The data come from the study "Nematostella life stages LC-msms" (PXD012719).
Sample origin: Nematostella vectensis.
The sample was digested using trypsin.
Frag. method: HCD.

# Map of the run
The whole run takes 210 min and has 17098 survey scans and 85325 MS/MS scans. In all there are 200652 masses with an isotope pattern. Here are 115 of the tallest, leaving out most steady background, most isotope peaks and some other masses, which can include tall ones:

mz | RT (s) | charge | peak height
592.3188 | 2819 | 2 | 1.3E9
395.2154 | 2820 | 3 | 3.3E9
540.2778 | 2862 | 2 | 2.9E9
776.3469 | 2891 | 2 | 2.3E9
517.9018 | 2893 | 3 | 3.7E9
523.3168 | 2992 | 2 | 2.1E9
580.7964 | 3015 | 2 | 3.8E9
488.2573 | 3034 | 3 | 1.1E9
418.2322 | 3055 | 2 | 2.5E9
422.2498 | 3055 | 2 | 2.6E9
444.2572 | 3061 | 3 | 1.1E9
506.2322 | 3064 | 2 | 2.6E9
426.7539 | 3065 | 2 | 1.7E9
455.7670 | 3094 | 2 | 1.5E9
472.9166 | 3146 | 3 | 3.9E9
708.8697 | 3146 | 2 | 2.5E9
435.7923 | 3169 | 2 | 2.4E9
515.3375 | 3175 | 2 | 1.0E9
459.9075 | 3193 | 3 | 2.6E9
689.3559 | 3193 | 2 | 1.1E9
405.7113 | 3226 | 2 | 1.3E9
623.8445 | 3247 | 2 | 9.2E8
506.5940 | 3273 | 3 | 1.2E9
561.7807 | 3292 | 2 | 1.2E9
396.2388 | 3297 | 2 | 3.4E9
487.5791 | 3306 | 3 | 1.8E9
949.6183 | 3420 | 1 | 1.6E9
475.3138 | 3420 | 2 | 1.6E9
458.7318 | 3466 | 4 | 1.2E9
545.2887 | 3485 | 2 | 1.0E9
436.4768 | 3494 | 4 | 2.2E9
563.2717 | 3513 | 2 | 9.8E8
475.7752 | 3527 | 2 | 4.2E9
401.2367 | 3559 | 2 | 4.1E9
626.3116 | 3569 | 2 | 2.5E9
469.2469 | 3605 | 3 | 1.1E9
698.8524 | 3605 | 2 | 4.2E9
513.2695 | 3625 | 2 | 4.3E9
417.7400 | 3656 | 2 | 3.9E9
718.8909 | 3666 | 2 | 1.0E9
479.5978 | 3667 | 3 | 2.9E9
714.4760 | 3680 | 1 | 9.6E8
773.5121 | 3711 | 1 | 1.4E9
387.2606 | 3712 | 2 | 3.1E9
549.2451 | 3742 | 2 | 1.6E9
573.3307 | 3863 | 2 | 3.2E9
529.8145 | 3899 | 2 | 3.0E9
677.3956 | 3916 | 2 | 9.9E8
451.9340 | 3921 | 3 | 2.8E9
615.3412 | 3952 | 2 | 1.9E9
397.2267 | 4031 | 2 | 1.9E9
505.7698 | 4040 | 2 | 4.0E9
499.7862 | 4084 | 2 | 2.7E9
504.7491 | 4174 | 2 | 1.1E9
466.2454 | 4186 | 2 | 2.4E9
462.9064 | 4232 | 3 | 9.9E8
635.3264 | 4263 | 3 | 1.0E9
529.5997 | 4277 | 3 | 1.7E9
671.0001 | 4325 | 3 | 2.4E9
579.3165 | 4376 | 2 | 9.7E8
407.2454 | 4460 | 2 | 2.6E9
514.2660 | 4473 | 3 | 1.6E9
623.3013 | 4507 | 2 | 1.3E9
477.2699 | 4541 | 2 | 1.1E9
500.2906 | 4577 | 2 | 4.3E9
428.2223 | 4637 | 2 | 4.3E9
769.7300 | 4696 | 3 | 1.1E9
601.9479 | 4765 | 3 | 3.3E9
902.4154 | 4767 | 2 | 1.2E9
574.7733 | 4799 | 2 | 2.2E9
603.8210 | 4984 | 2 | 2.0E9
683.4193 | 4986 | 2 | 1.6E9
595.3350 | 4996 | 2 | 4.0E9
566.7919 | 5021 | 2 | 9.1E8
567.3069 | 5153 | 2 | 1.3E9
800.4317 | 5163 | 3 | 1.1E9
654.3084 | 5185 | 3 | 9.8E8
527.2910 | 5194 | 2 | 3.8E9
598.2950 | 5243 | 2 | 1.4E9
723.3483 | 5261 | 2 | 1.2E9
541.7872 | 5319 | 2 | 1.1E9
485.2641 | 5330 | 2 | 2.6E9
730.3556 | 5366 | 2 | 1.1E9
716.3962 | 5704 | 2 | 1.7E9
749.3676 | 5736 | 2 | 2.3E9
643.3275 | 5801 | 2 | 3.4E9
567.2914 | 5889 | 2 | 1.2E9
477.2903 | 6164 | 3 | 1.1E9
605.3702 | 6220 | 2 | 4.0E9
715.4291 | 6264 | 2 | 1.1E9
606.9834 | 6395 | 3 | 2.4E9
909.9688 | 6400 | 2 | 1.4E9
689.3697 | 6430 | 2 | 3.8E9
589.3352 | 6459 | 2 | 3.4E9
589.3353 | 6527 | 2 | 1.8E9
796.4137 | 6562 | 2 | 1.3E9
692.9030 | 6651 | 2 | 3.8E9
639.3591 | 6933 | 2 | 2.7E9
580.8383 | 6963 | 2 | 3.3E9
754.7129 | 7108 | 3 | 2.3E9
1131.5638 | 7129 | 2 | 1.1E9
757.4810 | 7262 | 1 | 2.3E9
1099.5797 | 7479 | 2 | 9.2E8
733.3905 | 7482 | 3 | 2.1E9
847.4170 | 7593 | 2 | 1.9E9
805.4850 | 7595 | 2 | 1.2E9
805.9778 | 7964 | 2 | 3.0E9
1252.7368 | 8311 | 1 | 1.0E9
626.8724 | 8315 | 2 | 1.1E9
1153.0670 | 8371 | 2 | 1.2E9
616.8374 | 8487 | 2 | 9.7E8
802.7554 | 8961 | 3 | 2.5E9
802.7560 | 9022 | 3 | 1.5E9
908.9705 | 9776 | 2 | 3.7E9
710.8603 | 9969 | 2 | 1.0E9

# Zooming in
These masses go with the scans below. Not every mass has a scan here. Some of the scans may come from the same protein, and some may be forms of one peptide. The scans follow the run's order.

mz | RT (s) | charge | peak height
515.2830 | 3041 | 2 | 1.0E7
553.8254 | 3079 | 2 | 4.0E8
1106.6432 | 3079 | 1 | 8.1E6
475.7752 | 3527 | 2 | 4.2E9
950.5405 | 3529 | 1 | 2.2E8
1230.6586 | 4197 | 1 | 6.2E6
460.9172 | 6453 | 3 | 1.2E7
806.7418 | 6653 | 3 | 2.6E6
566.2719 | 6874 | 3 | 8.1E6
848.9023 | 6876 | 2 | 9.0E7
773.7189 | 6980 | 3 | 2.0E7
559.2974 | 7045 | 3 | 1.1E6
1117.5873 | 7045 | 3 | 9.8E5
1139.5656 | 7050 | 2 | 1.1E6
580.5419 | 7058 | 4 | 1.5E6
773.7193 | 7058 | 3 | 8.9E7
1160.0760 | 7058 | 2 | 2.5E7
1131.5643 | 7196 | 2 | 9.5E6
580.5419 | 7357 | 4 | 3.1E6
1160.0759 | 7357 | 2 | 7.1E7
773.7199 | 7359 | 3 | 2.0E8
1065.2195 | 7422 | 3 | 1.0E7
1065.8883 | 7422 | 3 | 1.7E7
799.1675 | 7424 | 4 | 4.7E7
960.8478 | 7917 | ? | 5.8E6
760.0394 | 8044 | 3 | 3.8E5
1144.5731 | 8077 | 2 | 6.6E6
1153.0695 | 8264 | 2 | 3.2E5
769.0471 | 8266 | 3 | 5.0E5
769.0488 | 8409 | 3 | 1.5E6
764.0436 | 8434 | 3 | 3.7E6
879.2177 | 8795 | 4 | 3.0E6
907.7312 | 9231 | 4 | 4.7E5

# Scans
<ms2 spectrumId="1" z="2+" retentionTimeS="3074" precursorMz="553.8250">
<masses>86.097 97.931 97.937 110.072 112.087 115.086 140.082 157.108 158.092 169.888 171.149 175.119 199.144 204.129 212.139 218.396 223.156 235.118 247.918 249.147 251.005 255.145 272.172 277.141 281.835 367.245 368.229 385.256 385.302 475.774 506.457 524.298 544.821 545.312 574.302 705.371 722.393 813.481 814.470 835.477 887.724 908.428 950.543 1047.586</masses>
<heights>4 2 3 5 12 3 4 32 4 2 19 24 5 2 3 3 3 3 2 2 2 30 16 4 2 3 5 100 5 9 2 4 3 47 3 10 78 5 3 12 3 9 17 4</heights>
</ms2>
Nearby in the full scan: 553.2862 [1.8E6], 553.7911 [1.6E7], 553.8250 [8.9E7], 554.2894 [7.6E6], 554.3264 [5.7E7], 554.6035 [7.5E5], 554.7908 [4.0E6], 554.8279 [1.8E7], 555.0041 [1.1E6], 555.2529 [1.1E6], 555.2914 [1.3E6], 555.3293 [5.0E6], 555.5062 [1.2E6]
Ranking:
- RHISLDIPR (99%)
Annotated peaks: 385.26 = y3 | 722.39 = b6 | 545.31 = precursor-NH3²⁺ | 157.11 = y1-H2O | 255.15 = y2-NH3 | 175.12 = y1 | 950.54 = y8 | 272.17 = y2 | 112.09 = imm(R-NH3) | 835.48 = b7 | 705.37 = b6-NH3 | 475.77 = y8²⁺ | 110.07 = imm(H) | 813.48 = y7 | 368.23 = y3-NH3 | 158.09 = y1-NH3 | 277.14 = b2-NH3 | 86.10 = imm(L/I) | 544.82 = precursor-H2O²⁺ | 367.25 = y3-H2O

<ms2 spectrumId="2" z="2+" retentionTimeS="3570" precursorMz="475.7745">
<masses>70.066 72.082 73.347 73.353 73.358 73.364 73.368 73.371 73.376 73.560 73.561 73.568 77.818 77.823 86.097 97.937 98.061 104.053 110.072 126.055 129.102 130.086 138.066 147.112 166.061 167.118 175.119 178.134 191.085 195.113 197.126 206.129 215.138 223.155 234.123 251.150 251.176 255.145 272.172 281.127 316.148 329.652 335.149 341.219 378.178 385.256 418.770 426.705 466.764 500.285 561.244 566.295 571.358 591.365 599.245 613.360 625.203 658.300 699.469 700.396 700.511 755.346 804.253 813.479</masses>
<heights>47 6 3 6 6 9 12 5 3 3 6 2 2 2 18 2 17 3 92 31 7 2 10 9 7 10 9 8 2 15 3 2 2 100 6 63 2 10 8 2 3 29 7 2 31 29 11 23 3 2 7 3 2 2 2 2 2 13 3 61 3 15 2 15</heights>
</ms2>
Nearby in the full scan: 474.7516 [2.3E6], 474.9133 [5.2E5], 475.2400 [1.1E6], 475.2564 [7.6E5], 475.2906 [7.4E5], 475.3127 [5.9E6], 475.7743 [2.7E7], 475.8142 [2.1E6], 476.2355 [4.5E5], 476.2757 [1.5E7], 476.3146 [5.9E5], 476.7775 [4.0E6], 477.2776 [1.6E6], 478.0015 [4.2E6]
Compared with scan 1, the neutral mass is about 156.10 Da lighter. Recurring here: scan 1's y1, y2, y3 and y7. Moved by the same mass: that scan's b6 to 566.30 (b5 here).
Ranking:
- HISLDIPR (99%)
Annotated peaks: 223.16 = a2 | 110.07 = imm(H) | 251.15 = b2 | 700.40 = y6 | 70.07 = imm(P) | 385.26 = y3 | 86.10 = imm(L/I) | 813.48 = y7 | 255.15 = y2-NH3 | 175.12 = y1 | 272.17 = y2 | 566.30 = b5 | 466.76 = precursor-H2O²⁺ | 316.15 = int. SLD | 613.36 = y5 | 500.29 = y4

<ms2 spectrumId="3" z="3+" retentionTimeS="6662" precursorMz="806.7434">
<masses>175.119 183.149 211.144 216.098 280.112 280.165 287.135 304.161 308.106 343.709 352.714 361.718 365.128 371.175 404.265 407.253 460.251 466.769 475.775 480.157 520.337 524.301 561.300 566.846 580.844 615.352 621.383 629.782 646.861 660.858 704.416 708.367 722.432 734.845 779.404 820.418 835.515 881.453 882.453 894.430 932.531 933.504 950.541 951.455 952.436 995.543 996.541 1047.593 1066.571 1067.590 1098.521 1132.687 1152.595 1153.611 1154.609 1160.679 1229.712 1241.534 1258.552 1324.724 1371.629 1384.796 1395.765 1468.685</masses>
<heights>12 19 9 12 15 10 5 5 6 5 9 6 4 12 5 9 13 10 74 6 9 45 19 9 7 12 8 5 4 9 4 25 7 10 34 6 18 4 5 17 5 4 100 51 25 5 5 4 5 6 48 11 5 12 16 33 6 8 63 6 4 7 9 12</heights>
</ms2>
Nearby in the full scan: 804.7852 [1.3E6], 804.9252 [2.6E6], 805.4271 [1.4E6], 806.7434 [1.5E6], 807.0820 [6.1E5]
Ranking:
- RLHLTTIDPIC(cam)FGDAFTGVER (99%)
Annotated peaks: 950.54 = b8 | 475.78 = b8²⁺ | 1258.55 = y11 | 951.46 = y9 | 1098.52 = y10 | 524.30 = b9²⁺ | 779.40 = y7 | 1160.68 = b10 | 708.37 = y6 | 183.15 = int. PI-CO | 561.30 = y5 | 835.52 = b7 | 894.43 = y8 | 280.11 = int. C(cam)F-CO | 460.25 = y4 | 1468.69 = y13 | 175.12 = y1 | 371.18 = int. PIC(cam) | 1132.69 = a10 | 466.77 = b8-H2O²⁺ | 734.85 = y13²⁺ | 407.25 = b3 | 520.34 = b4 | 660.86 = b11²⁺ | 352.71 = b6-H2O²⁺ | 211.14 = int. PI | 1241.53 = y11-NH3 | 621.38 = b5 | 580.84 = b10²⁺ | 722.43 = b6 | 308.11 = int. C(cam)F | 480.16 = int. C(cam)FGD | 361.72 = b6²⁺ | 820.42 = b14²⁺ | 629.78 = y11²⁺ | 287.14 = y2-NH3 | 304.16 = y2 | 932.53 = b8-H2O | 365.13 = int. C(cam)FG | 704.42 = b6-H2O | 1047.59 = b9 | 1371.63 = y12

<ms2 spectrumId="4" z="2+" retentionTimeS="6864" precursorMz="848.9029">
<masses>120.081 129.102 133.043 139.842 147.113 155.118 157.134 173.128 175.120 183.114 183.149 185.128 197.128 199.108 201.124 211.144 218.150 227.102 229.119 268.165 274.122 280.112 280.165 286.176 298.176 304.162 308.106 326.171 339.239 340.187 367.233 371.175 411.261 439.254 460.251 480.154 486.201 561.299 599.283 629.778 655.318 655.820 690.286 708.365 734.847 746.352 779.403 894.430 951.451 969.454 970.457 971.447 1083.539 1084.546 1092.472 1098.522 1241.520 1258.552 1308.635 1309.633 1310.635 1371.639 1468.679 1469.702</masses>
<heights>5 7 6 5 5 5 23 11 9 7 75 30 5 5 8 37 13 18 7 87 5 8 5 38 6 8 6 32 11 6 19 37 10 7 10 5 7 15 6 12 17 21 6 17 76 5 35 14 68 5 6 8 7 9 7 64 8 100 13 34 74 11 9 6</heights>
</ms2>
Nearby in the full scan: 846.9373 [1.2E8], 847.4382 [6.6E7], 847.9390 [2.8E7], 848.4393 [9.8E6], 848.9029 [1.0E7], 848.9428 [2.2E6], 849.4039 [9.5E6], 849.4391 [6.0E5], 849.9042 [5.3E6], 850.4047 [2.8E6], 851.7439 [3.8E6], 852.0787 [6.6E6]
Against scan 3, the neutral mass is about 721.42 Da lighter. Recurring here: scan 3's y8, y9, y10, y11, y11²⁺, y12, y13 and y13²⁺. Moved by the same mass: scan 3's b8 to 229.12 (b2 here), b9 to 326.17 (b3 here), b10 to 439.25 (b4 here).
Ranking:
- IDPIC(cam)FGDAFTGVER (99%)
Annotated peaks: 1258.55 = y11 | 734.85 = y13²⁺ | 183.15 = int. PI-CO | 951.45 = y9 | 1098.52 = y10 | 371.18 = int. PIC(cam) | 211.14 = int. PI | 779.40 = y7 | 326.17 = b3 | 708.37 = y6 | 561.30 = y5 | 894.43 = y8 | 629.78 = y11²⁺ | 1371.64 = y12 | 460.25 = y4 | 411.26 = a4 | 1468.68 = y13 | 175.12 = y1 | 304.16 = y2 | 201.12 = a2 | 280.11 = int. C(cam)F-CO | 1241.52 = y11-NH3 | 229.12 = b2 | 486.20 = int. DPIC(cam) | 439.25 = b4 | 690.29 = int. PIC(cam)FGD | 599.28 = b5 | 298.18 = a3 | 133.04 = imm(C(cam)) | 308.11 = int. C(cam)F | 120.08 = imm(F) | 480.15 = int. C(cam)FGD | 274.12 = int. IC(cam) | 746.35 = b6

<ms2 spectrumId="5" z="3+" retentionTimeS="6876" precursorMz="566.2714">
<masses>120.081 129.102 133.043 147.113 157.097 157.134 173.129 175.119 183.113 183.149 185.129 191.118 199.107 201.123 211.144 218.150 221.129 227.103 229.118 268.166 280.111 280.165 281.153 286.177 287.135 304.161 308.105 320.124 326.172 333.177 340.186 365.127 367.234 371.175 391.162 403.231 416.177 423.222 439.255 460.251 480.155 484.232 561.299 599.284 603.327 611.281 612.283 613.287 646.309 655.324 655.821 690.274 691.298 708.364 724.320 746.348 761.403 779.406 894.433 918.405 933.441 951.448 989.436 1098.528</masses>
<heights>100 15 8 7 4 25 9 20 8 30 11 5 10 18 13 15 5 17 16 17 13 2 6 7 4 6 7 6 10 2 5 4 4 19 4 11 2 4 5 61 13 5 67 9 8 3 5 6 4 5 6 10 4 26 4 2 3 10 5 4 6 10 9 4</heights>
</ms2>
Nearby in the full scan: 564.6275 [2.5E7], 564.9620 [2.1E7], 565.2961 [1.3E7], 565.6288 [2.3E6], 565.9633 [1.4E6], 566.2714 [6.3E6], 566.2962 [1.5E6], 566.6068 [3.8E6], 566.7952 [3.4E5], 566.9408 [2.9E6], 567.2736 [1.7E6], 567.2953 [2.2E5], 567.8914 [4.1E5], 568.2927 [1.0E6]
The same neutral mass as scan 4, in a different charge state and at about the same time. Recurring here: that scan's y2, y4, y5, y6, y7, y8, y9 and y10.
Ranking:
- IDPIC(cam)FGDAFTGVER (99%)
Annotated peaks: 120.08 = imm(F) | 561.30 = y5 | 460.25 = y4 | 183.15 = int. PI-CO | 708.36 = y6 | 175.12 = y1 | 371.18 = int. PIC(cam) | 201.12 = a2 | 229.12 = b2 | 129.10 = int. GV-CO | 211.14 = int. PI | 280.11 = int. C(cam)F-CO | 480.16 = int. C(cam)FGD | 403.23 = y3 | 326.17 = b3 | 951.45 = y9 | 779.41 = y7 | 599.28 = b5 | 989.44 = b9 | 133.04 = imm(C(cam)) | 308.11 = int. C(cam)F | 933.44 = y9-H2O | 281.15 = y5²⁺ | 304.16 = y2 | 320.12 = int. FGD | 439.26 = b4 | 894.43 = y8 | 918.41 = b8 | 391.16 = int. FGDA | 157.10 = int. GV | 287.14 = y2-NH3 | 1098.53 = y10 | 365.13 = int. C(cam)FG | 761.40 = y7-H2O | 746.35 = b6

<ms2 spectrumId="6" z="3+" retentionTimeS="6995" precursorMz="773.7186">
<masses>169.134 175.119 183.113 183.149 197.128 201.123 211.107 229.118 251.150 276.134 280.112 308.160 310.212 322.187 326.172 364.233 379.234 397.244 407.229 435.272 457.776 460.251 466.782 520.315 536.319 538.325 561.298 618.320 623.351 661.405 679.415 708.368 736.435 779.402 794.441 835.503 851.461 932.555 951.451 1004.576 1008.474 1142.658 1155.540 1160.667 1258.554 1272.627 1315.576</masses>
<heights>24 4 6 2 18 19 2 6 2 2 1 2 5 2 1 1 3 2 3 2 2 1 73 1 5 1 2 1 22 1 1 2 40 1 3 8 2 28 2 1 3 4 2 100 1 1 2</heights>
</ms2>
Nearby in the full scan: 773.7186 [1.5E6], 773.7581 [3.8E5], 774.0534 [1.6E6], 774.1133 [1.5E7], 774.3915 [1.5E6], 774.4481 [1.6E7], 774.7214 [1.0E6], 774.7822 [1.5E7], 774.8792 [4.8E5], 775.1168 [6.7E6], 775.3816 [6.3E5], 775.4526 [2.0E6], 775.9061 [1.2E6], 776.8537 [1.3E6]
Ranking:
- LHLTTIDPIC(cam)FGD(cam)AFTGVER (40%)
Annotated peaks: 175.12 = y1 | 1008.47 = y9 | 794.44 = b7 | 708.37 = y6 | 951.45 = y8 | 1155.54 = y10 | 561.30 = y5 | 1315.58 = y11 | 251.15 = b2 | 779.40 = y7 | 460.25 = y4 | 679.42 = b6 | 364.23 = b3 | 1004.58 = b9 | 661.41 = b6-H2O

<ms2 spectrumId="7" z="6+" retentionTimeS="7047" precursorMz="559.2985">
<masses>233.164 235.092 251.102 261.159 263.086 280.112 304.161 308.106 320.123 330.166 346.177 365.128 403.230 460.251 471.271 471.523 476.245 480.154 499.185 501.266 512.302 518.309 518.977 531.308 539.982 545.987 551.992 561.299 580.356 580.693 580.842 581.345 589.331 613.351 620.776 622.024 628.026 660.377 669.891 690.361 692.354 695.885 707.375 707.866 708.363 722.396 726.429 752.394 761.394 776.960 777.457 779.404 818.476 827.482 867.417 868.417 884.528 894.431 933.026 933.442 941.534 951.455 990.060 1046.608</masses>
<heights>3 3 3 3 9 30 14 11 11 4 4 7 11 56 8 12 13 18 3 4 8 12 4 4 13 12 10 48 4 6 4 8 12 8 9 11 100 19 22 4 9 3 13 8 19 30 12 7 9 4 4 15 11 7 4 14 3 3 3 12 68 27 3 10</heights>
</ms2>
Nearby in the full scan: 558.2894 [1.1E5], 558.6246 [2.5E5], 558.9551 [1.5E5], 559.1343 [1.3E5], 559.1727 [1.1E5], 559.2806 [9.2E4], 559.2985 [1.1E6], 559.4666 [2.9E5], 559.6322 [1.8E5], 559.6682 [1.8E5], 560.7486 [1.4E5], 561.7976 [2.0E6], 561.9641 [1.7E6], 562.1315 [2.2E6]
Ranking:
- RHISLDIPRLHLTTIDPIC(cam)FGDAFTGVER picked at isotope +1 (99%)
Annotated peaks: 628.03 = b16³⁺ | 941.53 = b16²⁺ | 460.25 = y4 | 561.30 = y5 | 280.11 = int. C(cam)F-CO | 722.40 = b6 | 951.46 = y9 | 669.89 = b11²⁺ | 708.36 = y6 | 660.38 = b17³⁺ | 480.15 = int. C(cam)FGD | 779.40 = y7 | 304.16 = y2 | 726.43 = b12²⁺ | 933.44 = y9-H2O | 518.31 = b13³⁺ | 818.48 = b14-H2O²⁺ | 308.11 = int. C(cam)F | 320.12 = int. FGD | 403.23 = y3 | 1046.61 = b18²⁺ | 551.99 = b14³⁺ | 620.78 = y11-H2O²⁺ | 761.39 = y7-H2O | 827.48 = b14²⁺ | 365.13 = int. C(cam)FG | 346.18 = y6-NH3²⁺ | 777.46 = b13²⁺ iso1 | 330.17 = int. TID | 690.36 = y6-H2O | 776.96 = b13²⁺ | 894.43 = y8 | 933.03 = b16-NH3²⁺ | 990.06 = b17²⁺

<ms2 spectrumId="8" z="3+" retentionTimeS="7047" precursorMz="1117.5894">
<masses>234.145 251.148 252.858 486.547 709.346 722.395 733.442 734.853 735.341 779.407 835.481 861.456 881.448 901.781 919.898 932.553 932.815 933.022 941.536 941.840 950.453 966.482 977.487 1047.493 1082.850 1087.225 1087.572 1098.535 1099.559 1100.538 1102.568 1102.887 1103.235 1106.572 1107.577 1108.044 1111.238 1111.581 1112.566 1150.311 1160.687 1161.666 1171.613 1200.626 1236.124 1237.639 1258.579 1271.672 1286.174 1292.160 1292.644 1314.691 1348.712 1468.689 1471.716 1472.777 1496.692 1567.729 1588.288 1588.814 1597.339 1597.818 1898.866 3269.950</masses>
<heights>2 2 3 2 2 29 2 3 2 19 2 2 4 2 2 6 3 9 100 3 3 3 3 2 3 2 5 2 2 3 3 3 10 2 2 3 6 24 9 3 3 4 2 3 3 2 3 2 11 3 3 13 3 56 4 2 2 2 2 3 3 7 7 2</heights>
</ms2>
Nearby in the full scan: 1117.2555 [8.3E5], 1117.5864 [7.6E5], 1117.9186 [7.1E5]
Ranking:
- RHISLDIPRLHLTTIDPIC(cam)FGDAFTGVER picked at isotope +1 (90%)
Annotated peaks: 941.54 = b16²⁺ | 1468.69 = y13 | 722.40 = b6 | 1111.58 = precursor-NH3³⁺ | 779.41 = y7 | 1314.69 = y23²⁺ | 1286.17 = b22²⁺ | 933.02 = b16-NH3²⁺ | 1898.87 = y17 | 1111.24 = precursor-H2O³⁺ | 1200.63 = y21-H2O²⁺ | 1597.34 = y28²⁺ | 1588.81 = y28-NH3²⁺ | 734.85 = y13²⁺ | 1098.54 = y10 | 835.48 = b7

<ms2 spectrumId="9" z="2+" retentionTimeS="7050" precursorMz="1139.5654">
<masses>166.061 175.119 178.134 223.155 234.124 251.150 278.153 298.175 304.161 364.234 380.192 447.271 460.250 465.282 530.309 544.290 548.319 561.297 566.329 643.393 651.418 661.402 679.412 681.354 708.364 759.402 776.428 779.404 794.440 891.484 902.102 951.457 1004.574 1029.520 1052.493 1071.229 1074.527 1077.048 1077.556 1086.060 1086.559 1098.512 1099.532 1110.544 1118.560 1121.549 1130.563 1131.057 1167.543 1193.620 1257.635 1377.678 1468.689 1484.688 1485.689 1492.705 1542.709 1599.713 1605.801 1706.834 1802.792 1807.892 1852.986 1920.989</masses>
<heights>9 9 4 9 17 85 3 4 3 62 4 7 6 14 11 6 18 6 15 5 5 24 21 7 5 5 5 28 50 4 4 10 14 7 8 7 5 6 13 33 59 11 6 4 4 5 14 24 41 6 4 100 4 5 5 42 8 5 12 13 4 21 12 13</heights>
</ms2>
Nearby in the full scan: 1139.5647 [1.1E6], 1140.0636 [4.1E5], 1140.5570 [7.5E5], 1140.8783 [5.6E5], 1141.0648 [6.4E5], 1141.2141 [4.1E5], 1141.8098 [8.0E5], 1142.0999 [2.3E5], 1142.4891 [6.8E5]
Relative to scan 3, the neutral mass is about 140.09 Da lighter. Recurring here: that scan's y1, y2, y4, y5, y6, y7, y9 and y10.
Ranking:
- LHLTTIDP(ox)IC(cam)FGDAFTGVER (65%)
Annotated peaks: 251.15 = b2 | 364.23 = b3 | 794.44 = b7 | 779.40 = y7 | 661.40 = b6-H2O | 1131.06 = precursor-NH3²⁺ | 679.41 = b6 | 548.32 = b5-H2O | 566.33 = b5 | 465.28 = b4 | 1130.56 = precursor-H2O²⁺ | 1098.51 = y10 | 951.46 = y9 | 175.12 = y1 | 223.16 = a2 | 447.27 = b4-H2O | 561.30 = y5 | 460.25 = y4 | 776.43 = b7-H2O | 708.36 = y6 | 651.42 = a6 | 1485.69 = y13 iso1 | 1484.69 = y13 | 1599.71 = y14 | 304.16 = y2

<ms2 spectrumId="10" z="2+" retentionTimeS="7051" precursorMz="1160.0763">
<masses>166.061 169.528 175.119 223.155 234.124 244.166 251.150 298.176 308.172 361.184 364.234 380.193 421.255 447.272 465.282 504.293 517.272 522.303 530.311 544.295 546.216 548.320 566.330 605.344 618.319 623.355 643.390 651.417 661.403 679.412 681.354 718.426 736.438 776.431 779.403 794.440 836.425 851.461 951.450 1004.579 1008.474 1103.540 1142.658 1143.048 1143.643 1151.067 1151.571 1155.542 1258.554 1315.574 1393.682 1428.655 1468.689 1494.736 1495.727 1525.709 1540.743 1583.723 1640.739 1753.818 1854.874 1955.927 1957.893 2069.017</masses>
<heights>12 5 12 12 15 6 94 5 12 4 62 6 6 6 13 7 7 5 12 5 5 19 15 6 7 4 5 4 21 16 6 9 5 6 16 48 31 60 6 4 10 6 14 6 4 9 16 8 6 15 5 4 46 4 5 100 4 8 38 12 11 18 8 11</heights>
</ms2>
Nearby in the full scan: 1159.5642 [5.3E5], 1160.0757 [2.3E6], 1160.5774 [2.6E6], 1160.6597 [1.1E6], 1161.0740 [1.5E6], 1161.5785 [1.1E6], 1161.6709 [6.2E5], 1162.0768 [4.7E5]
Ranking:
- LHLTTIDPIC(cam)FGDAFTGVE(cam)R (90%)
Annotated peaks: 1525.71 = y13 | 251.15 = b2 | 364.23 = b3 | 794.44 = b7 | 1640.74 = y14 | 836.43 = y7 | 661.40 = b6-H2O | 548.32 = b5-H2O | 1955.93 = y17 | 679.41 = b6 | 1151.57 = precursor-NH3²⁺ | 566.33 = b5 | 1315.57 = y11 | 465.28 = b4 | 223.16 = a2 | 1753.82 = y15 | 175.12 = y1 | 1854.87 = y16 | 2069.02 = y18 | 1008.47 = y9 | 1151.07 = precursor-H2O²⁺ | 1155.54 = y10 | 618.32 = y5 | 517.27 = y4 | 776.43 = b7-H2O | 1103.54 = y19²⁺ | 951.45 = y8 | 447.27 = b4-H2O | 361.18 = y2 | 1004.58 = b9 | 651.42 = a6 | 1428.66 = y12

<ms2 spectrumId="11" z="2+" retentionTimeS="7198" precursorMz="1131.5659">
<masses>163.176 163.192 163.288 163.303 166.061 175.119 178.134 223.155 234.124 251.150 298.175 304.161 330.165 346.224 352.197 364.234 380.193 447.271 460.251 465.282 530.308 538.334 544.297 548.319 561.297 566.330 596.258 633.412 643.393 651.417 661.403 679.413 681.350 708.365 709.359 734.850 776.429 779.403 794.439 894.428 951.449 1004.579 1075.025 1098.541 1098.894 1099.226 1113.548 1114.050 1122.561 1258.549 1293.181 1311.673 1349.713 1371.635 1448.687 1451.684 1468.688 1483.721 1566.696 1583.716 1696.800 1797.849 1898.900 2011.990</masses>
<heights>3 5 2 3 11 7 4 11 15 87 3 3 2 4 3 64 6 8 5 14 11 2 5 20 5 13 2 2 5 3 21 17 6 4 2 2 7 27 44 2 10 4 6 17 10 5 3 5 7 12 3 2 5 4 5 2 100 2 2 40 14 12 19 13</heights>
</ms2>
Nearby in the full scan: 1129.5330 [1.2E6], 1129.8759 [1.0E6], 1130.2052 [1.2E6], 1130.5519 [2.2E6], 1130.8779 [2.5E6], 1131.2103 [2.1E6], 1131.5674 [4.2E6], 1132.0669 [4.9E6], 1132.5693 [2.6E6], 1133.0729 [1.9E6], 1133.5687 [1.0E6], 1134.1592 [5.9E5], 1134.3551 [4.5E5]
Compared with scan 10, this peptide measures about 57.02 Da lighter. Recurring here: scan 10's b2, b3, b4, b5, b6, b7, b9 and y1. Shifted by that mass: that scan's y2 to 304.16, y4 to 460.25, y5 to 561.30, y7 to 779.40, y8 to 894.43.
Ranking:
- LHLTTIDPIC(cam)FGDAFTGVER (99%)
Annotated peaks: 1468.69 = y13 | 251.15 = b2 | 364.23 = b3 | 794.44 = b7 | 1583.72 = y14 | 779.40 = y7 | 661.40 = b6-H2O | 548.32 = b5-H2O | 1898.90 = y17 | 679.41 = b6 | 465.28 = b4 | 1696.80 = y15 | 566.33 = b5 | 2011.99 = y18 | 1797.85 = y16 | 1258.55 = y11 | 223.16 = a2 | 951.45 = y9 | 447.27 = b4-H2O | 776.43 = b7-H2O | 1122.56 = precursor-H2O²⁺ | 175.12 = y1 | 1075.03 = y19²⁺ | 460.25 = y4 | 561.30 = y5 | 1004.58 = b9 | 708.37 = y6 | 346.22 = b3-H2O | 1371.64 = y12 | 651.42 = a6 | 352.20 = int. HLT | 304.16 = y2 | 1483.72 = b13 | 894.43 = y8 | 1311.67 = b11 | 1566.70 = y14-NH3 | 330.17 = int. TID | 538.33 = a5 | 734.85 = y13²⁺

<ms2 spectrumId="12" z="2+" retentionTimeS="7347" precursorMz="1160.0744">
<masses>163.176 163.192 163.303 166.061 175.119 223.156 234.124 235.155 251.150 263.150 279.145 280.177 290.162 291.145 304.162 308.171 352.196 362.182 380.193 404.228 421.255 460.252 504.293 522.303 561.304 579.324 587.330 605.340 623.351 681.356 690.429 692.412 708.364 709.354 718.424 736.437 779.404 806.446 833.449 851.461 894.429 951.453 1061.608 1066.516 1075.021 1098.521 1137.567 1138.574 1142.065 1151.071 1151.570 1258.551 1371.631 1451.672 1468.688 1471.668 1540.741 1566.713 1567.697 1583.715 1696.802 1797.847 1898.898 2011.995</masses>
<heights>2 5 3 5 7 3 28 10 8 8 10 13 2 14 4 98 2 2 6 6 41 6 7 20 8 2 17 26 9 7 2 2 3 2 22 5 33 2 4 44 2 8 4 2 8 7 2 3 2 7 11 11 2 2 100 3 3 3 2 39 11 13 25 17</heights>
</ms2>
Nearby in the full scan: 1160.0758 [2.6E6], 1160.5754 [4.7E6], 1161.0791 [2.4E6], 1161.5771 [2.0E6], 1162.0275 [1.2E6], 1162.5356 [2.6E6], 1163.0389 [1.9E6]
Compared with scan 11, the neutral mass is about 57.02 Da heavier. Shared peaks include scan 11's y12, y13, y14, y15, y16, y17, y18 and y19²⁺. Moved by the same mass: that scan's b2 to 308.17, b3 to 421.26, b4 to 522.30, b5 to 623.35, b6 to 736.44.
Ranking:
- (cam)-LHLTTIDPIC(cam)FGDAFTGVER (85%)
Annotated peaks: 1468.69 = y13 | 308.17 = b2 | 851.46 = b7 | 421.26 = b3 | 1583.72 = y14 | 779.40 = y7 | 605.34 = b5-H2O | 1898.90 = y17 | 718.42 = b6-H2O | 522.30 = b4 | 2012.00 = y18 | 1797.85 = y16 | 280.18 = a2 | 1696.80 = y15 | 1258.55 = y11 | 1151.57 = precursor-NH3²⁺ | 623.35 = b5 | 951.45 = y9 | 1075.02 = y19²⁺ | 251.15 = int. HL | 561.30 = y5 | 1098.52 = y10 | 175.12 = y1 | 504.29 = b4-H2O | 1151.07 = precursor-H2O²⁺ | 460.25 = y4 | 736.44 = b6 | 833.45 = b7-H2O | 1061.61 = b9 | 304.16 = y2 | 1540.74 = b13 | 223.16 = int. HL-CO | 708.36 = y6 | 1371.63 = y12 | 1451.67 = y13-NH3 | 894.43 = y8 | 1066.52 = y19-NH3²⁺ | 352.20 = int. HLT | 290.16 = b2-H2O

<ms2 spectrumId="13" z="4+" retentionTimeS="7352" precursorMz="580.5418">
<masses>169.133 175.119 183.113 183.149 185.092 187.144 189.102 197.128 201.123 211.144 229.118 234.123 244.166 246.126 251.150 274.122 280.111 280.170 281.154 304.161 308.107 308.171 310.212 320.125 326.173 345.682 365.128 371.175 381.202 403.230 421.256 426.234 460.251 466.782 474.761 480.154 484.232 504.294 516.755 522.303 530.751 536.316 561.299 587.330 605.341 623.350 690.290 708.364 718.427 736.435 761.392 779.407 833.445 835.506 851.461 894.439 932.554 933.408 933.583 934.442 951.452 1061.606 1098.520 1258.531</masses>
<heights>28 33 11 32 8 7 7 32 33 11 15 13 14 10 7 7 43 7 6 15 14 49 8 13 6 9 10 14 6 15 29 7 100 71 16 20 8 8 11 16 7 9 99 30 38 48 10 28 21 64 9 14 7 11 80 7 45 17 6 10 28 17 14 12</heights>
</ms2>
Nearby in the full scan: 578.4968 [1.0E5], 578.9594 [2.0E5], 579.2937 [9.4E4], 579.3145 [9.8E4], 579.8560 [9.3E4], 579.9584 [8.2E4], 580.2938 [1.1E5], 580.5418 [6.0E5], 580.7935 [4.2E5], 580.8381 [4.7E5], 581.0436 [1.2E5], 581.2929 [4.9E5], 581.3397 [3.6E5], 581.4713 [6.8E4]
Same neutral mass as scan 12, in a different charge state and at about the same time. Recurring here: that scan's y2, y4, y5, y6, y7, y8, y9 and y10.
Ranking:
- (cam)-LHLTTIDPIC(cam)FGDAFTGVER (65%)
- LH(cam)LTTIDPIC(cam)FGDAFTGVER (5%)
Positional isomers that this scan does not fully resolve.
Annotated peaks for the first candidate: 460.25 = y4 | 561.30 = y5 | 851.46 = b7 | 736.44 = b6 | 308.17 = b2 | 623.35 = b5 | 280.11 = int. C(cam)F-CO | 605.34 = b5-H2O | 175.12 = y1 | 201.12 = int. ID-CO | 183.15 = int. PI-CO | 421.26 = b3 | 951.45 = y9 | 708.36 = y6 | 718.43 = b6-H2O | 480.15 = int. C(cam)FGD | 1061.61 = b9 | 522.30 = b4 | 474.76 = b8²⁺ | 229.12 = int. ID | 304.16 = y2 | 403.23 = y3 | 308.11 = int. C(cam)F | 1098.52 = y10 | 371.18 = int. PIC(cam) | 779.41 = y7 | 320.13 = int. FGD | 211.14 = int. PI | 246.13 = int. IC(cam)-CO | 690.29 = int. PIC(cam)FGD | 365.13 = int. C(cam)FG | 345.68 = y6-H2O²⁺ | 761.39 = y7-H2O | 504.29 = b4-H2O | 251.15 = int. HL | 426.23 = b7²⁺ | 833.45 = b7-H2O | 894.44 = y8 | 274.12 = int. IC(cam) | 381.20 = y7-H2O²⁺ | 326.17 = int. IDP | 281.15 = y5²⁺

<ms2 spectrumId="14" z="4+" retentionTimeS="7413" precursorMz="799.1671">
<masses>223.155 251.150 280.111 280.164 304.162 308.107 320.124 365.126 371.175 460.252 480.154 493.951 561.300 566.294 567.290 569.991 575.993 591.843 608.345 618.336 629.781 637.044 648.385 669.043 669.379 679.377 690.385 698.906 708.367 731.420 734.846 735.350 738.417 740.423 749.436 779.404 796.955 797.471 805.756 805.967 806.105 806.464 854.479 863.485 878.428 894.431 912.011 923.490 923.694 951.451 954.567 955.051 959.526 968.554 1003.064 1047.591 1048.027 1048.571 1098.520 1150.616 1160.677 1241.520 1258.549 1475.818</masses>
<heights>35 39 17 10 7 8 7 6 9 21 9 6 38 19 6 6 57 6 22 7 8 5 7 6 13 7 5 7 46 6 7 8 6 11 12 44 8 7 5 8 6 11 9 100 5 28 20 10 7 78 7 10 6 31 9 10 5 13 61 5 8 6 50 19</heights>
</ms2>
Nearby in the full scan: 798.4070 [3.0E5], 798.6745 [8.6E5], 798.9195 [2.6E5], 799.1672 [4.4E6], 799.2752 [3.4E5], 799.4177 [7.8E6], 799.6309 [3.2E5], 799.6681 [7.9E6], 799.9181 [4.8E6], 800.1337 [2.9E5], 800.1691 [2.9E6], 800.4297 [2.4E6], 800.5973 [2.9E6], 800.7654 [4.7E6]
Compared with scan 3, this peptide measures about 775.43 Da heavier. The peaks in common include that scan's y6, y7, y8, y9, y10, y11, y11²⁺ and y13²⁺. Moved by the same mass, divided by the ion's charge: that scan's b6²⁺ to 749.44 (b13²⁺ here), b8²⁺ to 863.49 (b15²⁺ here), b9²⁺ to 912.01 (b16²⁺ here), b10²⁺ to 968.55 (b17²⁺ here), b11²⁺ to 1048.57 (b18²⁺ here).
Ranking:
- HISLDIPRLHLTTIDPIC(cam)FGDAFTGVER (99%)
Annotated peaks: 863.49 = b15²⁺ | 951.45 = y9 | 1098.52 = y10 | 575.99 = b15³⁺ | 1258.55 = y11 | 708.37 = y6 | 779.40 = y7 | 251.15 = b2 | 561.30 = y5 | 223.16 = a2 | 968.55 = b17²⁺ | 894.43 = y8 | 608.35 = b16³⁺ | 460.25 = y4 | 912.01 = b16²⁺ | 566.29 = b5 | 280.11 = int. C(cam)F-CO | 1048.57 = b18²⁺ | 749.44 = b13²⁺ | 806.46 = b14²⁺ iso1 | 740.42 = b13-H2O²⁺ | 854.48 = b15-H2O²⁺ | 480.15 = int. C(cam)FGD | 371.18 = int. PIC(cam) | 735.35 = y13²⁺ iso1 | 308.11 = int. C(cam)F | 629.78 = y11²⁺ | 805.97 = b14²⁺ | 320.12 = int. FGD | 698.91 = b12²⁺ | 648.39 = b11²⁺ | 734.85 = y13²⁺ | 304.16 = y2 | 679.38 = b6 | 591.84 = b10²⁺ | 365.13 = int. C(cam)FG | 1241.52 = y11-NH3 | 1150.62 = b20²⁺ | 805.76 = b21³⁺

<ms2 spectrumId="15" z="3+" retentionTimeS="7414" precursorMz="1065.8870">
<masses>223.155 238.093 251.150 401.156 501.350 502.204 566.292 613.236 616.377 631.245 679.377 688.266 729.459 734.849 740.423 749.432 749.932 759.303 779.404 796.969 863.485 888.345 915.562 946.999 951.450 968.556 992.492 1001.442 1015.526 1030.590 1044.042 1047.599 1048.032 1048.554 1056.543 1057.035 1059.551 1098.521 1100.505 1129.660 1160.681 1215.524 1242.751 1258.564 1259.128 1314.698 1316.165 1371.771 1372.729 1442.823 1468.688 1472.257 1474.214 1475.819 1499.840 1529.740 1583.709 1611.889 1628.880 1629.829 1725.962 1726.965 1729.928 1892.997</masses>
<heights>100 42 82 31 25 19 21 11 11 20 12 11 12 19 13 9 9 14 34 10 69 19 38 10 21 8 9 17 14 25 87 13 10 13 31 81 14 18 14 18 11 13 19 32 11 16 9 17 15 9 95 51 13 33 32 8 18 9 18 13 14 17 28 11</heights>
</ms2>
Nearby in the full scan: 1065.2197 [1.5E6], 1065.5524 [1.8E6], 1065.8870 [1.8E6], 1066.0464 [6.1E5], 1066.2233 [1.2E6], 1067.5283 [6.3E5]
Ranking:
- HISLDIPRLHLTTIDPIC(cam)FGDAFTGVER picked at isotope +2 (90%)
Annotated peaks: 223.16 = a2 | 1468.69 = y13 | 251.15 = b2 | 863.49 = b15²⁺ | 1472.26 = y26²⁺ | 779.40 = y7 | 1258.56 = y11 | 566.29 = b5 | 951.45 = y9 | 734.85 = y13²⁺ | 1098.52 = y10 | 1583.71 = y14 | 1726.97 = b15 iso1 | 1314.70 = y23²⁺ | 1059.55 = precursor-NH3³⁺ | 1725.96 = b15 | 740.42 = b13-H2O²⁺ | 679.38 = b6 | 796.97 = b14-H2O²⁺ | 749.93 = b13²⁺ iso1 | 749.43 = b13²⁺ | 968.56 = b17²⁺

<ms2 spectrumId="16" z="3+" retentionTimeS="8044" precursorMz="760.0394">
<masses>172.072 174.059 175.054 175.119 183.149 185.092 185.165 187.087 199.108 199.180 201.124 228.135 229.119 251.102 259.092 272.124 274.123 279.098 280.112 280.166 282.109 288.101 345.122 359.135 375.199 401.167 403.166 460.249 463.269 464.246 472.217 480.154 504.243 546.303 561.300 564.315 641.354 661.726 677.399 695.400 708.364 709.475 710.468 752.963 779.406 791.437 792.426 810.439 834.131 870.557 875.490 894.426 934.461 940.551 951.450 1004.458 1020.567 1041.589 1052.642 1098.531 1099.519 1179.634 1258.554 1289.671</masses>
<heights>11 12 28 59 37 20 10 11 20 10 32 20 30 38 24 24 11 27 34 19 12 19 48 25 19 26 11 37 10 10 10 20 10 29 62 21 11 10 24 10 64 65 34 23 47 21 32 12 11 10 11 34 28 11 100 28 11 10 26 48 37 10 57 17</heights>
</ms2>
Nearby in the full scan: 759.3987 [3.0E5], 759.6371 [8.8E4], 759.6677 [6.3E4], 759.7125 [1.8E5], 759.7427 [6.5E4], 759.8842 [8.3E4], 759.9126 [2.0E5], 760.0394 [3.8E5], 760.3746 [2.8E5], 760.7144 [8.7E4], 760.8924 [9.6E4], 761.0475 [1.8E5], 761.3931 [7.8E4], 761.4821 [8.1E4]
Compared with scan 11, the neutral mass is about 15.98 Da heavier. Recurring here: that scan's y1, y4, y5, y6, y7, y8, y9 and y11. Shifted by that mass: that scan's b6 to 695.40, b9 to 1020.57.
Ranking:
- LH(ox)LTTIDPIC(cam)FGDAFTGVER (70%)
Annotated peaks: 951.45 = y9 | 708.36 = y6 | 561.30 = y5 | 175.12 = y1 | 1258.55 = y11 | 1098.53 = y10 | 779.41 = y7 | 460.25 = y4 | 894.43 = y8 | 792.43 = b7-H2O | 677.40 = b6-H2O | 564.32 = b5-H2O | 480.15 = int. C(cam)FGD | 810.44 = b7 | 1020.57 = b9 | 463.27 = b4-H2O | 695.40 = b6

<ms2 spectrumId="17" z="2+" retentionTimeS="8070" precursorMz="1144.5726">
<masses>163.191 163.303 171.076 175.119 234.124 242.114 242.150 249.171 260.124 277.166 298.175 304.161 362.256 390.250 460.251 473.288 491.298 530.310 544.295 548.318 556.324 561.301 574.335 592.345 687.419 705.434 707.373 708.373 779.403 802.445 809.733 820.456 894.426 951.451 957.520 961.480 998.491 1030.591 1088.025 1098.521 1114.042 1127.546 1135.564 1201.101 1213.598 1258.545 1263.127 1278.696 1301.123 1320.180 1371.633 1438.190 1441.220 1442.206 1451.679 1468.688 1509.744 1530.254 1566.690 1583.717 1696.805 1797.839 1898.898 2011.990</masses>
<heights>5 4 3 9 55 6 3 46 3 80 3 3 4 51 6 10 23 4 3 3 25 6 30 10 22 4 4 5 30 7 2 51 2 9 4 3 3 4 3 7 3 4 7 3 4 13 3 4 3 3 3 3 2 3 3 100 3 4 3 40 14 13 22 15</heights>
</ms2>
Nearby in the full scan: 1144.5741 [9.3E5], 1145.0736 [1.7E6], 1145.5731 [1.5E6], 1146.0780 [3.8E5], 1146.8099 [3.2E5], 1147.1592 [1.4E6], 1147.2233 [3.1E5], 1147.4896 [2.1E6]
Against scan 11, this peptide measures about 26.01 Da heavier. Shared peaks include that scan's y11, y12, y13, y14, y15, y16, y17 and y18. Moved by the same mass: that scan's b2 to 277.17, b3 to 390.25, b4 to 491.30, b5 to 592.35, b6 to 705.43.
Ranking:
- (+26)-LHLTTIDPIC(cam)FGDAFTGVER (90%)
Annotated peaks: 1468.69 = y13 | 277.17 = b2 | 390.25 = b3 | 820.46 = b7 | 249.17 = a2 | 1583.72 = y14 | 779.40 = y7 | 574.34 = b5-H2O | 491.30 = b4 | 1898.90 = y17 | 687.42 = b6-H2O | 2011.99 = y18 | 1696.81 = y15 | 1797.84 = y16 | 1258.55 = y11 | 592.35 = b5 | 473.29 = b4-H2O | 951.45 = y9 | 175.12 = y1 | 1098.52 = y10 | 1135.56 = precursor-H2O²⁺ | 802.45 = b7-H2O | 460.25 = y4 | 561.30 = y5 | 708.37 = y6 | 705.43 = b6 | 1030.59 = b9 | 362.26 = a3 | 1371.63 = y12 | 1566.69 = y14-NH3 | 1509.74 = b13 | 304.16 = y2 | 894.43 = y8

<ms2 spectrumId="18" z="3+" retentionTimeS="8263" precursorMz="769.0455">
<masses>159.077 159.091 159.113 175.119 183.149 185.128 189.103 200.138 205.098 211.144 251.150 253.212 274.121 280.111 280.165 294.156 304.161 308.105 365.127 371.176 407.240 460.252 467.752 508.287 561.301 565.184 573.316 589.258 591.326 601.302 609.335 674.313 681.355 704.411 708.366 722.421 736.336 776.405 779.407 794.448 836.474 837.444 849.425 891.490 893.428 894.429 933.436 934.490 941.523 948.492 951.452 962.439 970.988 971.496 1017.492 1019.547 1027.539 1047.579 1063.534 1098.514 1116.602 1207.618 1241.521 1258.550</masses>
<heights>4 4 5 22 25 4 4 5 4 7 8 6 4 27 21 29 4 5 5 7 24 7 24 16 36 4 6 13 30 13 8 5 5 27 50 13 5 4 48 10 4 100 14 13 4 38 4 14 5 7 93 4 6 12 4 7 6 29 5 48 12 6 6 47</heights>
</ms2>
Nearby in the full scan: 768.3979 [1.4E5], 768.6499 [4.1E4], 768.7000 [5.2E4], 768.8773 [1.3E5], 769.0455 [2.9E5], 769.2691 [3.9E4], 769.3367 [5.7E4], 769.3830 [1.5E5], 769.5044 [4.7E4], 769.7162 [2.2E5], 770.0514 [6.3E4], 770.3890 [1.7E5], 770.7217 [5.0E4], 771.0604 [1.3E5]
Compared with scan 12, this peptide measures about 14.02 Da lighter. The peaks in common include that scan's y4, y5, y6, y7, y8, y9, y10 and y11. Shifted by that mass: scan 12's b2 to 294.16, b3 to 407.24, b4 to 508.29, b5 to 609.34, b6 to 722.42.
Ranking:
- (carb)-LHLTTIDPIC(cam)FGDAFTGVER (85%)
Annotated peaks: 837.44 = b7 | 951.45 = y9 | 708.37 = y6 | 1098.51 = y10 | 779.41 = y7 | 1258.55 = y11 | 894.43 = y8 | 561.30 = y5 | 591.33 = b5-H2O | 1047.58 = b9 | 294.16 = b2 | 280.11 = int. C(cam)F-CO | 704.41 = b6-H2O | 183.15 = int. PI-CO | 407.24 = b3 | 467.75 = b8²⁺ | 175.12 = y1 | 508.29 = b4 | 934.49 = b8 | 722.42 = b6 | 251.15 = int. HL | 609.34 = b5 | 371.18 = int. PIC(cam) | 460.25 = y4 | 211.14 = int. PI | 1241.52 = y11-NH3 | 1207.62 = b10 | 365.13 = int. C(cam)FG | 308.11 = int. C(cam)F | 274.12 = int. IC(cam) | 304.16 = y2 | 933.44 = y9-H2O | 205.10 = int. FG | 159.08 = int. TG

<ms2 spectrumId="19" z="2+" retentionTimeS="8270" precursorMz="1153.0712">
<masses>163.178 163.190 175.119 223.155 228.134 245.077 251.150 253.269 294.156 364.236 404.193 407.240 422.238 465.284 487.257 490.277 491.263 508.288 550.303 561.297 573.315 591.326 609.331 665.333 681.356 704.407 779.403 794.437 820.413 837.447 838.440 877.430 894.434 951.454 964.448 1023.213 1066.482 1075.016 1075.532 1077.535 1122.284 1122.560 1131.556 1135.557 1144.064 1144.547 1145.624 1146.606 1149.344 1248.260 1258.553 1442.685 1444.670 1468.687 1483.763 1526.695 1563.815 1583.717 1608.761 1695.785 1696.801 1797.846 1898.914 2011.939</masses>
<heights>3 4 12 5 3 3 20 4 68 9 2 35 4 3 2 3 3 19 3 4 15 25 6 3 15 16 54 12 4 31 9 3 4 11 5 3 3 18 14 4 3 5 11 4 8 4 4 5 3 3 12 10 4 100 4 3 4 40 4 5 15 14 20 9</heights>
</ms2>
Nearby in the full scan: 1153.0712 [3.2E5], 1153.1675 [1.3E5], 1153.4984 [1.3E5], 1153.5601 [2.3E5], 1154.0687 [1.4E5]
The same neutral mass as scan 18, at another charge and at about the same time. Recurring here: scan 18's b5, b7, y1, y5, y7, y8, y9 and y11.
Ranking:
- (carb)-LHLTTIDPIC(cam)FGDAFTGVER (90%)
Annotated peaks: 1468.69 = y13 | 294.16 = b2 | 779.40 = y7 | 1583.72 = y14 | 407.24 = b3 | 837.45 = b7 | 591.33 = b5-H2O | 251.15 = int. HL | 508.29 = b4 | 1075.02 = y19²⁺ | 704.41 = b6-H2O | 1696.80 = y15 | 1797.85 = y16 | 175.12 = y1 | 1258.55 = y11 | 951.45 = y9 | 1144.06 = precursor-H2O²⁺ | 609.33 = b5 | 223.16 = int. HL-CO | 894.43 = y8 | 1144.55 = precursor-NH3²⁺ | 561.30 = y5 | 490.28 = b4-H2O

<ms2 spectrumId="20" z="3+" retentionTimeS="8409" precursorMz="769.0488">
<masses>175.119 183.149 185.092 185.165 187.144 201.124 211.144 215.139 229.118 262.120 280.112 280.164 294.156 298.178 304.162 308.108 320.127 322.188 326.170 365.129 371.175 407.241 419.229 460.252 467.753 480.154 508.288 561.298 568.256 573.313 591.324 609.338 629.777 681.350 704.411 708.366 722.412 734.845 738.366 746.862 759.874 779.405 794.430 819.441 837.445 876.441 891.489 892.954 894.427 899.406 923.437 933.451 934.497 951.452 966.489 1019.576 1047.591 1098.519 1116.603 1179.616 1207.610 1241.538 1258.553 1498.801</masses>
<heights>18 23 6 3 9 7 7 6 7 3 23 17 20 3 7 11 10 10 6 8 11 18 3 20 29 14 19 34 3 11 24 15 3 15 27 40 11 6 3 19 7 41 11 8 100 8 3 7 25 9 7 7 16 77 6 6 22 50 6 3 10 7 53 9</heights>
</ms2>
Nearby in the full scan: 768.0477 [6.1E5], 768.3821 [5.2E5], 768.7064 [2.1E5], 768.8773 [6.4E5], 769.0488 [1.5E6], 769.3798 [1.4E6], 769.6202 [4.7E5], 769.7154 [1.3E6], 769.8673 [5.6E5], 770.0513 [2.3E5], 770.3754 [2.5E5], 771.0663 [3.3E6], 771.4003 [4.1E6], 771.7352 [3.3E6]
The same neutral mass as scan 19, in a different charge state, but 2 min later. Shared peaks include scan 19's b5, b7, y1, y5, y7, y8, y9 and y11.
Ranking:
- (carb)-LHLTTIDPIC(cam)FGDAFTGVER (85%)
Annotated peaks: 837.45 = b7 | 951.45 = y9 | 1258.55 = y11 | 1098.52 = y10 | 779.41 = y7 | 708.37 = y6 | 561.30 = y5 | 467.75 = b8²⁺ | 704.41 = b6-H2O | 894.43 = y8 | 591.32 = b5-H2O | 280.11 = int. C(cam)F-CO | 183.15 = int. PI-CO | 1047.59 = b9 | 294.16 = b2 | 460.25 = y4 | 508.29 = b4 | 175.12 = y1 | 407.24 = b3 | 934.50 = b8 | 609.34 = b5 | 480.15 = int. C(cam)FGD | 371.18 = int. PIC(cam) | 722.41 = b6 | 308.11 = int. C(cam)F | 320.13 = int. FGD | 1207.61 = b10 | 187.14 = int. LT-CO | 819.44 = b7-H2O | 365.13 = int. C(cam)FG | 211.14 = int. PI | 923.44 = b16²⁺ | 1241.54 = y11-NH3 | 933.45 = y9-H2O | 201.12 = int. ID-CO | 304.16 = y2 | 229.12 = int. ID | 734.85 = y13²⁺ | 215.14 = int. LT | 326.17 = int. IDP | 629.78 = y11²⁺ | 419.23 = b7²⁺ | 1179.62 = a10

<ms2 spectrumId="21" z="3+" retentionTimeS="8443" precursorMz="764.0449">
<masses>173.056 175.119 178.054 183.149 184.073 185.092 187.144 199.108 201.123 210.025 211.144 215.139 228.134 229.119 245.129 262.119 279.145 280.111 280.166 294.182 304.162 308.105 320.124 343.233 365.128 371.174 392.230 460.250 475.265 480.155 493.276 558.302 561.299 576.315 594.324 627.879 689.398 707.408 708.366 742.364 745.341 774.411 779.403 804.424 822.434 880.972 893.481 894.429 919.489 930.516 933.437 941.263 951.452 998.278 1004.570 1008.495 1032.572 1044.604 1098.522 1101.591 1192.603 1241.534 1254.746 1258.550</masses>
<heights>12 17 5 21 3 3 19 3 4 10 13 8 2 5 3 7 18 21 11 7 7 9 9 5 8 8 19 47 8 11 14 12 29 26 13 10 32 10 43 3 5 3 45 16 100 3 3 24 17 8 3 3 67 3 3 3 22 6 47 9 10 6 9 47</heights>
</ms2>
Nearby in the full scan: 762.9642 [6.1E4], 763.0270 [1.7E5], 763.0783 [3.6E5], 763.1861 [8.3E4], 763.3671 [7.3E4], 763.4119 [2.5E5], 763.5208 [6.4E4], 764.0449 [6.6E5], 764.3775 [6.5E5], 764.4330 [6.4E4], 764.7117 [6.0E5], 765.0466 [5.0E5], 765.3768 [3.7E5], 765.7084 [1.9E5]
Compared with scan 11, the neutral mass is about 28.00 Da heavier. Recurring here: that scan's y2, y4, y5, y6, y7, y8, y9 and y11. Shifted by that mass: that scan's b2 to 279.15, b3 to 392.23, b4 to 493.28, b5 to 594.32, b6 to 707.41.
Ranking:
- (fo)-LHLTTIDPIC(cam)FGDAFTGVER (85%)
Annotated peaks: 822.43 = b7 | 951.45 = y9 | 1258.55 = y11 | 1098.52 = y10 | 460.25 = y4 | 779.40 = y7 | 708.37 = y6 | 689.40 = b6-H2O | 561.30 = y5 | 576.32 = b5-H2O | 894.43 = y8 | 1032.57 = b9 | 280.11 = int. C(cam)F-CO | 183.15 = int. PI-CO | 187.14 = int. LT-CO | 392.23 = b3 | 279.15 = b2 | 175.12 = y1 | 919.49 = b8 | 804.42 = b7-H2O | 493.28 = b4 | 211.14 = int. PI | 594.32 = b5 | 173.06 = int. GD | 480.16 = int. C(cam)FGD | 707.41 = b6 | 1192.60 = b10 | 308.11 = int. C(cam)F | 320.12 = int. FGD | 371.17 = int. PIC(cam) | 215.14 = int. LT | 365.13 = int. C(cam)FG | 475.27 = b4-H2O | 304.16 = y2 | 1241.53 = y11-NH3 | 229.12 = int. ID | 201.12 = int. ID-CO | 933.44 = y9-H2O | 1004.57 = a9

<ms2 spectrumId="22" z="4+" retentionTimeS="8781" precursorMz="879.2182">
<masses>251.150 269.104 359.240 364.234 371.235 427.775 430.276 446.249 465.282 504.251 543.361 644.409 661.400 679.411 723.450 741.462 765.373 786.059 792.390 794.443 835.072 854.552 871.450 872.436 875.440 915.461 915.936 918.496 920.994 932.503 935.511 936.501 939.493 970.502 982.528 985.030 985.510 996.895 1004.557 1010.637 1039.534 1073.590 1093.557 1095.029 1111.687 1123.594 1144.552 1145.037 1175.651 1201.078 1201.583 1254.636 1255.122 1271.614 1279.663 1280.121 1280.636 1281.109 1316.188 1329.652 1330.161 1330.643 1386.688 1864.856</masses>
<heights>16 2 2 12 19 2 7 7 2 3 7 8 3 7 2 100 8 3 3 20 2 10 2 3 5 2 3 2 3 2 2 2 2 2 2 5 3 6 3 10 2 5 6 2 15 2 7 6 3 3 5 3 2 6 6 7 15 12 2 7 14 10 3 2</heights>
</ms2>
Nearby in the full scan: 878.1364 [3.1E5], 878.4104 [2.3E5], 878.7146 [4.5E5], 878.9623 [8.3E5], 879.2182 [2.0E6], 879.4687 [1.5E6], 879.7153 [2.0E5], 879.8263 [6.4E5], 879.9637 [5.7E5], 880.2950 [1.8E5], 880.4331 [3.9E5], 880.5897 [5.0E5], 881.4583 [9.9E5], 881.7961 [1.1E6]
Against scan 10, this peptide measures about 1194.71 Da heavier. The peaks in common include that scan's b2, b3, b4, b6 and b7.
Ranking:
- LHLTTIDPICFGDAFTGVERCITGVLPTLAALR (99%)
Annotated peaks: 741.46 = y7 | 794.44 = b7 | 371.24 = y7²⁺ | 251.15 = b2 | 1111.69 = y11 | 364.23 = b3 | 1281.11 = b24²⁺ | 854.55 = y8 | 1010.64 = y10 | 1330.64 = b25²⁺ | 644.41 = y6 | 430.28 = y4 | 446.25 = b8²⁺ | 543.36 = y5 | 679.41 = b6 | 661.40 = b6-H2O | 1254.64 = b11 | 359.24 = y3 | 427.78 = y8²⁺ | 723.45 = y7-H2O | 465.28 = b4

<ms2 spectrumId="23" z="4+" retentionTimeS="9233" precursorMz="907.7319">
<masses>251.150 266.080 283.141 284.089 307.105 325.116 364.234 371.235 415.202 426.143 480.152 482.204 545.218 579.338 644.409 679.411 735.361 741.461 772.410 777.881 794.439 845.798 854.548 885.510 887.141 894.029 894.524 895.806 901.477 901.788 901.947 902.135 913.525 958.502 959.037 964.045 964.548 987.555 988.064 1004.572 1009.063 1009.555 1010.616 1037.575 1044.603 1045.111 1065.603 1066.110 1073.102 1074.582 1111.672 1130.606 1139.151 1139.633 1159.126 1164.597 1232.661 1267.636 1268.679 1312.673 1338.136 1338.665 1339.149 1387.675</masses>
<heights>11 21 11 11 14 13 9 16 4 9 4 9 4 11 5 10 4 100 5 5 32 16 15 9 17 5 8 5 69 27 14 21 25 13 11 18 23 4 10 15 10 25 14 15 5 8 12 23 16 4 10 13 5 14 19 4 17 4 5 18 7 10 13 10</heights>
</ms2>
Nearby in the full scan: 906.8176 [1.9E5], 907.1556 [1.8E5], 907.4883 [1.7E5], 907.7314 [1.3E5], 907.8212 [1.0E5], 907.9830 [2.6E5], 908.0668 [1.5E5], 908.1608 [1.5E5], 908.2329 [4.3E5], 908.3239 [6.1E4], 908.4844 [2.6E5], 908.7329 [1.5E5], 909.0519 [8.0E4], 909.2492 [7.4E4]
Compared with scan 22, this peptide measures about 114.05 Da heavier. Recurring here: scan 22's b6, b7, y6, y7, y7²⁺, y8, y10 and y11. Moved by the same mass, divided by the ion's charge: scan 22's b24²⁺ to 1338.14, b25²⁺ to 1387.68.
Ranking:
- LHLTTIDPIC(cam)FGDAFTGVERC(cam)ITGVLPTLAALR (99%)
Annotated peaks: 741.46 = y7 | 794.44 = b7 | 913.53 = y17²⁺ | 964.55 = y18²⁺ iso1 | 1159.13 = y22²⁺ | 1312.67 = y24²⁺ | 964.05 = y18²⁺ | 1232.66 = y23²⁺ | 371.24 = y7²⁺ | 1073.10 = y20²⁺ | 854.55 = y8 | 1037.58 = y19²⁺ | 1004.57 = b9 | 901.95 = b16²⁺ | 1010.62 = y10 | 1130.61 = y21²⁺ | 251.15 = b2 | 1387.68 = b25²⁺ | 1111.67 = y11 | 679.41 = b6 | 364.23 = b3 | 1338.14 = b24²⁺ | 777.88 = b14²⁺ | 644.41 = y6 | 1164.60 = b10 | 480.15 = int. C(cam)FGD

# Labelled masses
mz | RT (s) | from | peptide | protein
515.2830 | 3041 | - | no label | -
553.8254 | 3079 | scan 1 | RHISLDIPR | Vitellogenin (A7S177)
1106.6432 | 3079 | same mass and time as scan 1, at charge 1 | RHISLDIPR | Vitellogenin (A7S177)
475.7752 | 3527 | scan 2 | HISLDIPR | Vitellogenin (A7S177)
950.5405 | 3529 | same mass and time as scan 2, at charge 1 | HISLDIPR | Vitellogenin (A7S177)
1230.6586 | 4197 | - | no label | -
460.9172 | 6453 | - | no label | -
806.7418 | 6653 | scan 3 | RLHLTTIDPIC(cam)FGDAFTGVER | Vitellogenin (A7S177)
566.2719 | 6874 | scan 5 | IDPIC(cam)FGDAFTGVER | Vitellogenin (A7S177)
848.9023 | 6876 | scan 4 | IDPIC(cam)FGDAFTGVER | Vitellogenin (A7S177)
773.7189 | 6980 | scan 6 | LHLTTIDPIC(cam)FGD(cam)AFTGVER (only a guess) | Vitellogenin (A7S177), if the peptide is right
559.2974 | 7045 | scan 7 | RHISLDIPRLHLTTIDPIC(cam)FGDAFTGVER picked at isotope +1 | Vitellogenin (A7S177)
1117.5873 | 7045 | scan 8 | RHISLDIPRLHLTTIDPIC(cam)FGDAFTGVER picked at isotope +1 | Vitellogenin (A7S177)
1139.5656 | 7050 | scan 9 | LHLTTIDP(ox)IC(cam)FGDAFTGVER (uncertain) | Vitellogenin (A7S177), if the peptide is right
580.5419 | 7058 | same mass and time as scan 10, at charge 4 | LHLTTIDPIC(cam)FGDAFTGVE(cam)R | Vitellogenin (A7S177)
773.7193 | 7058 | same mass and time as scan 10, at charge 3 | LHLTTIDPIC(cam)FGDAFTGVE(cam)R | Vitellogenin (A7S177)
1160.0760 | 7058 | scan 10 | LHLTTIDPIC(cam)FGDAFTGVE(cam)R | Vitellogenin (A7S177)
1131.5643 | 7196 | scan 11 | LHLTTIDPIC(cam)FGDAFTGVER | Vitellogenin (A7S177)
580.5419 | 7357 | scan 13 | (cam)-LHLTTIDPIC(cam)FGDAFTGVER (uncertain) | Vitellogenin (A7S177), if the peptide is right
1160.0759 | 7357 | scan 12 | (cam)-LHLTTIDPIC(cam)FGDAFTGVER | Vitellogenin (A7S177)
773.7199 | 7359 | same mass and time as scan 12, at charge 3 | (cam)-LHLTTIDPIC(cam)FGDAFTGVER | Vitellogenin (A7S177)
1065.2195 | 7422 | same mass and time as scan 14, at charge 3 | HISLDIPRLHLTTIDPIC(cam)FGDAFTGVER | Vitellogenin (A7S177)
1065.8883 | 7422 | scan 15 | HISLDIPRLHLTTIDPIC(cam)FGDAFTGVER picked at isotope +2 | Vitellogenin (A7S177)
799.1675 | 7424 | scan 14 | HISLDIPRLHLTTIDPIC(cam)FGDAFTGVER | Vitellogenin (A7S177)
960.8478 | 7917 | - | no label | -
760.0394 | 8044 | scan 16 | LH(ox)LTTIDPIC(cam)FGDAFTGVER (uncertain) | Vitellogenin (A7S177), if the peptide is right
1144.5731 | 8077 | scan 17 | (+26)-LHLTTIDPIC(cam)FGDAFTGVER | Vitellogenin (A7S177)
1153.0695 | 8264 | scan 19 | (carb)-LHLTTIDPIC(cam)FGDAFTGVER | Vitellogenin (A7S177)
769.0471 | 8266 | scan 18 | (carb)-LHLTTIDPIC(cam)FGDAFTGVER | Vitellogenin (A7S177)
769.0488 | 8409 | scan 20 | (carb)-LHLTTIDPIC(cam)FGDAFTGVER | Vitellogenin (A7S177)
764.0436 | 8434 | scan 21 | (fo)-LHLTTIDPIC(cam)FGDAFTGVER | Vitellogenin (A7S177)
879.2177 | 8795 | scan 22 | LHLTTIDPICFGDAFTGVERCITGVLPTLAALR | Vitellogenin (A7S177)
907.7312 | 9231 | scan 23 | LHLTTIDPIC(cam)FGDAFTGVERC(cam)ITGVLPTLAALR | Vitellogenin (A7S177)

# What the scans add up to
- Scans 1, 2, 3, 4, 5, 7, 8, 10, 11, 12, 14, 15, 17, 18, 19, 20, 21, 22 and 23: 8 peptides of Vitellogenin (NEMVEDRAFT_v1g205229, A7S177). These scans cover residues 1050-1091 of its 1488 residues. Scans 6, 9, 13 and 16 may belong here too.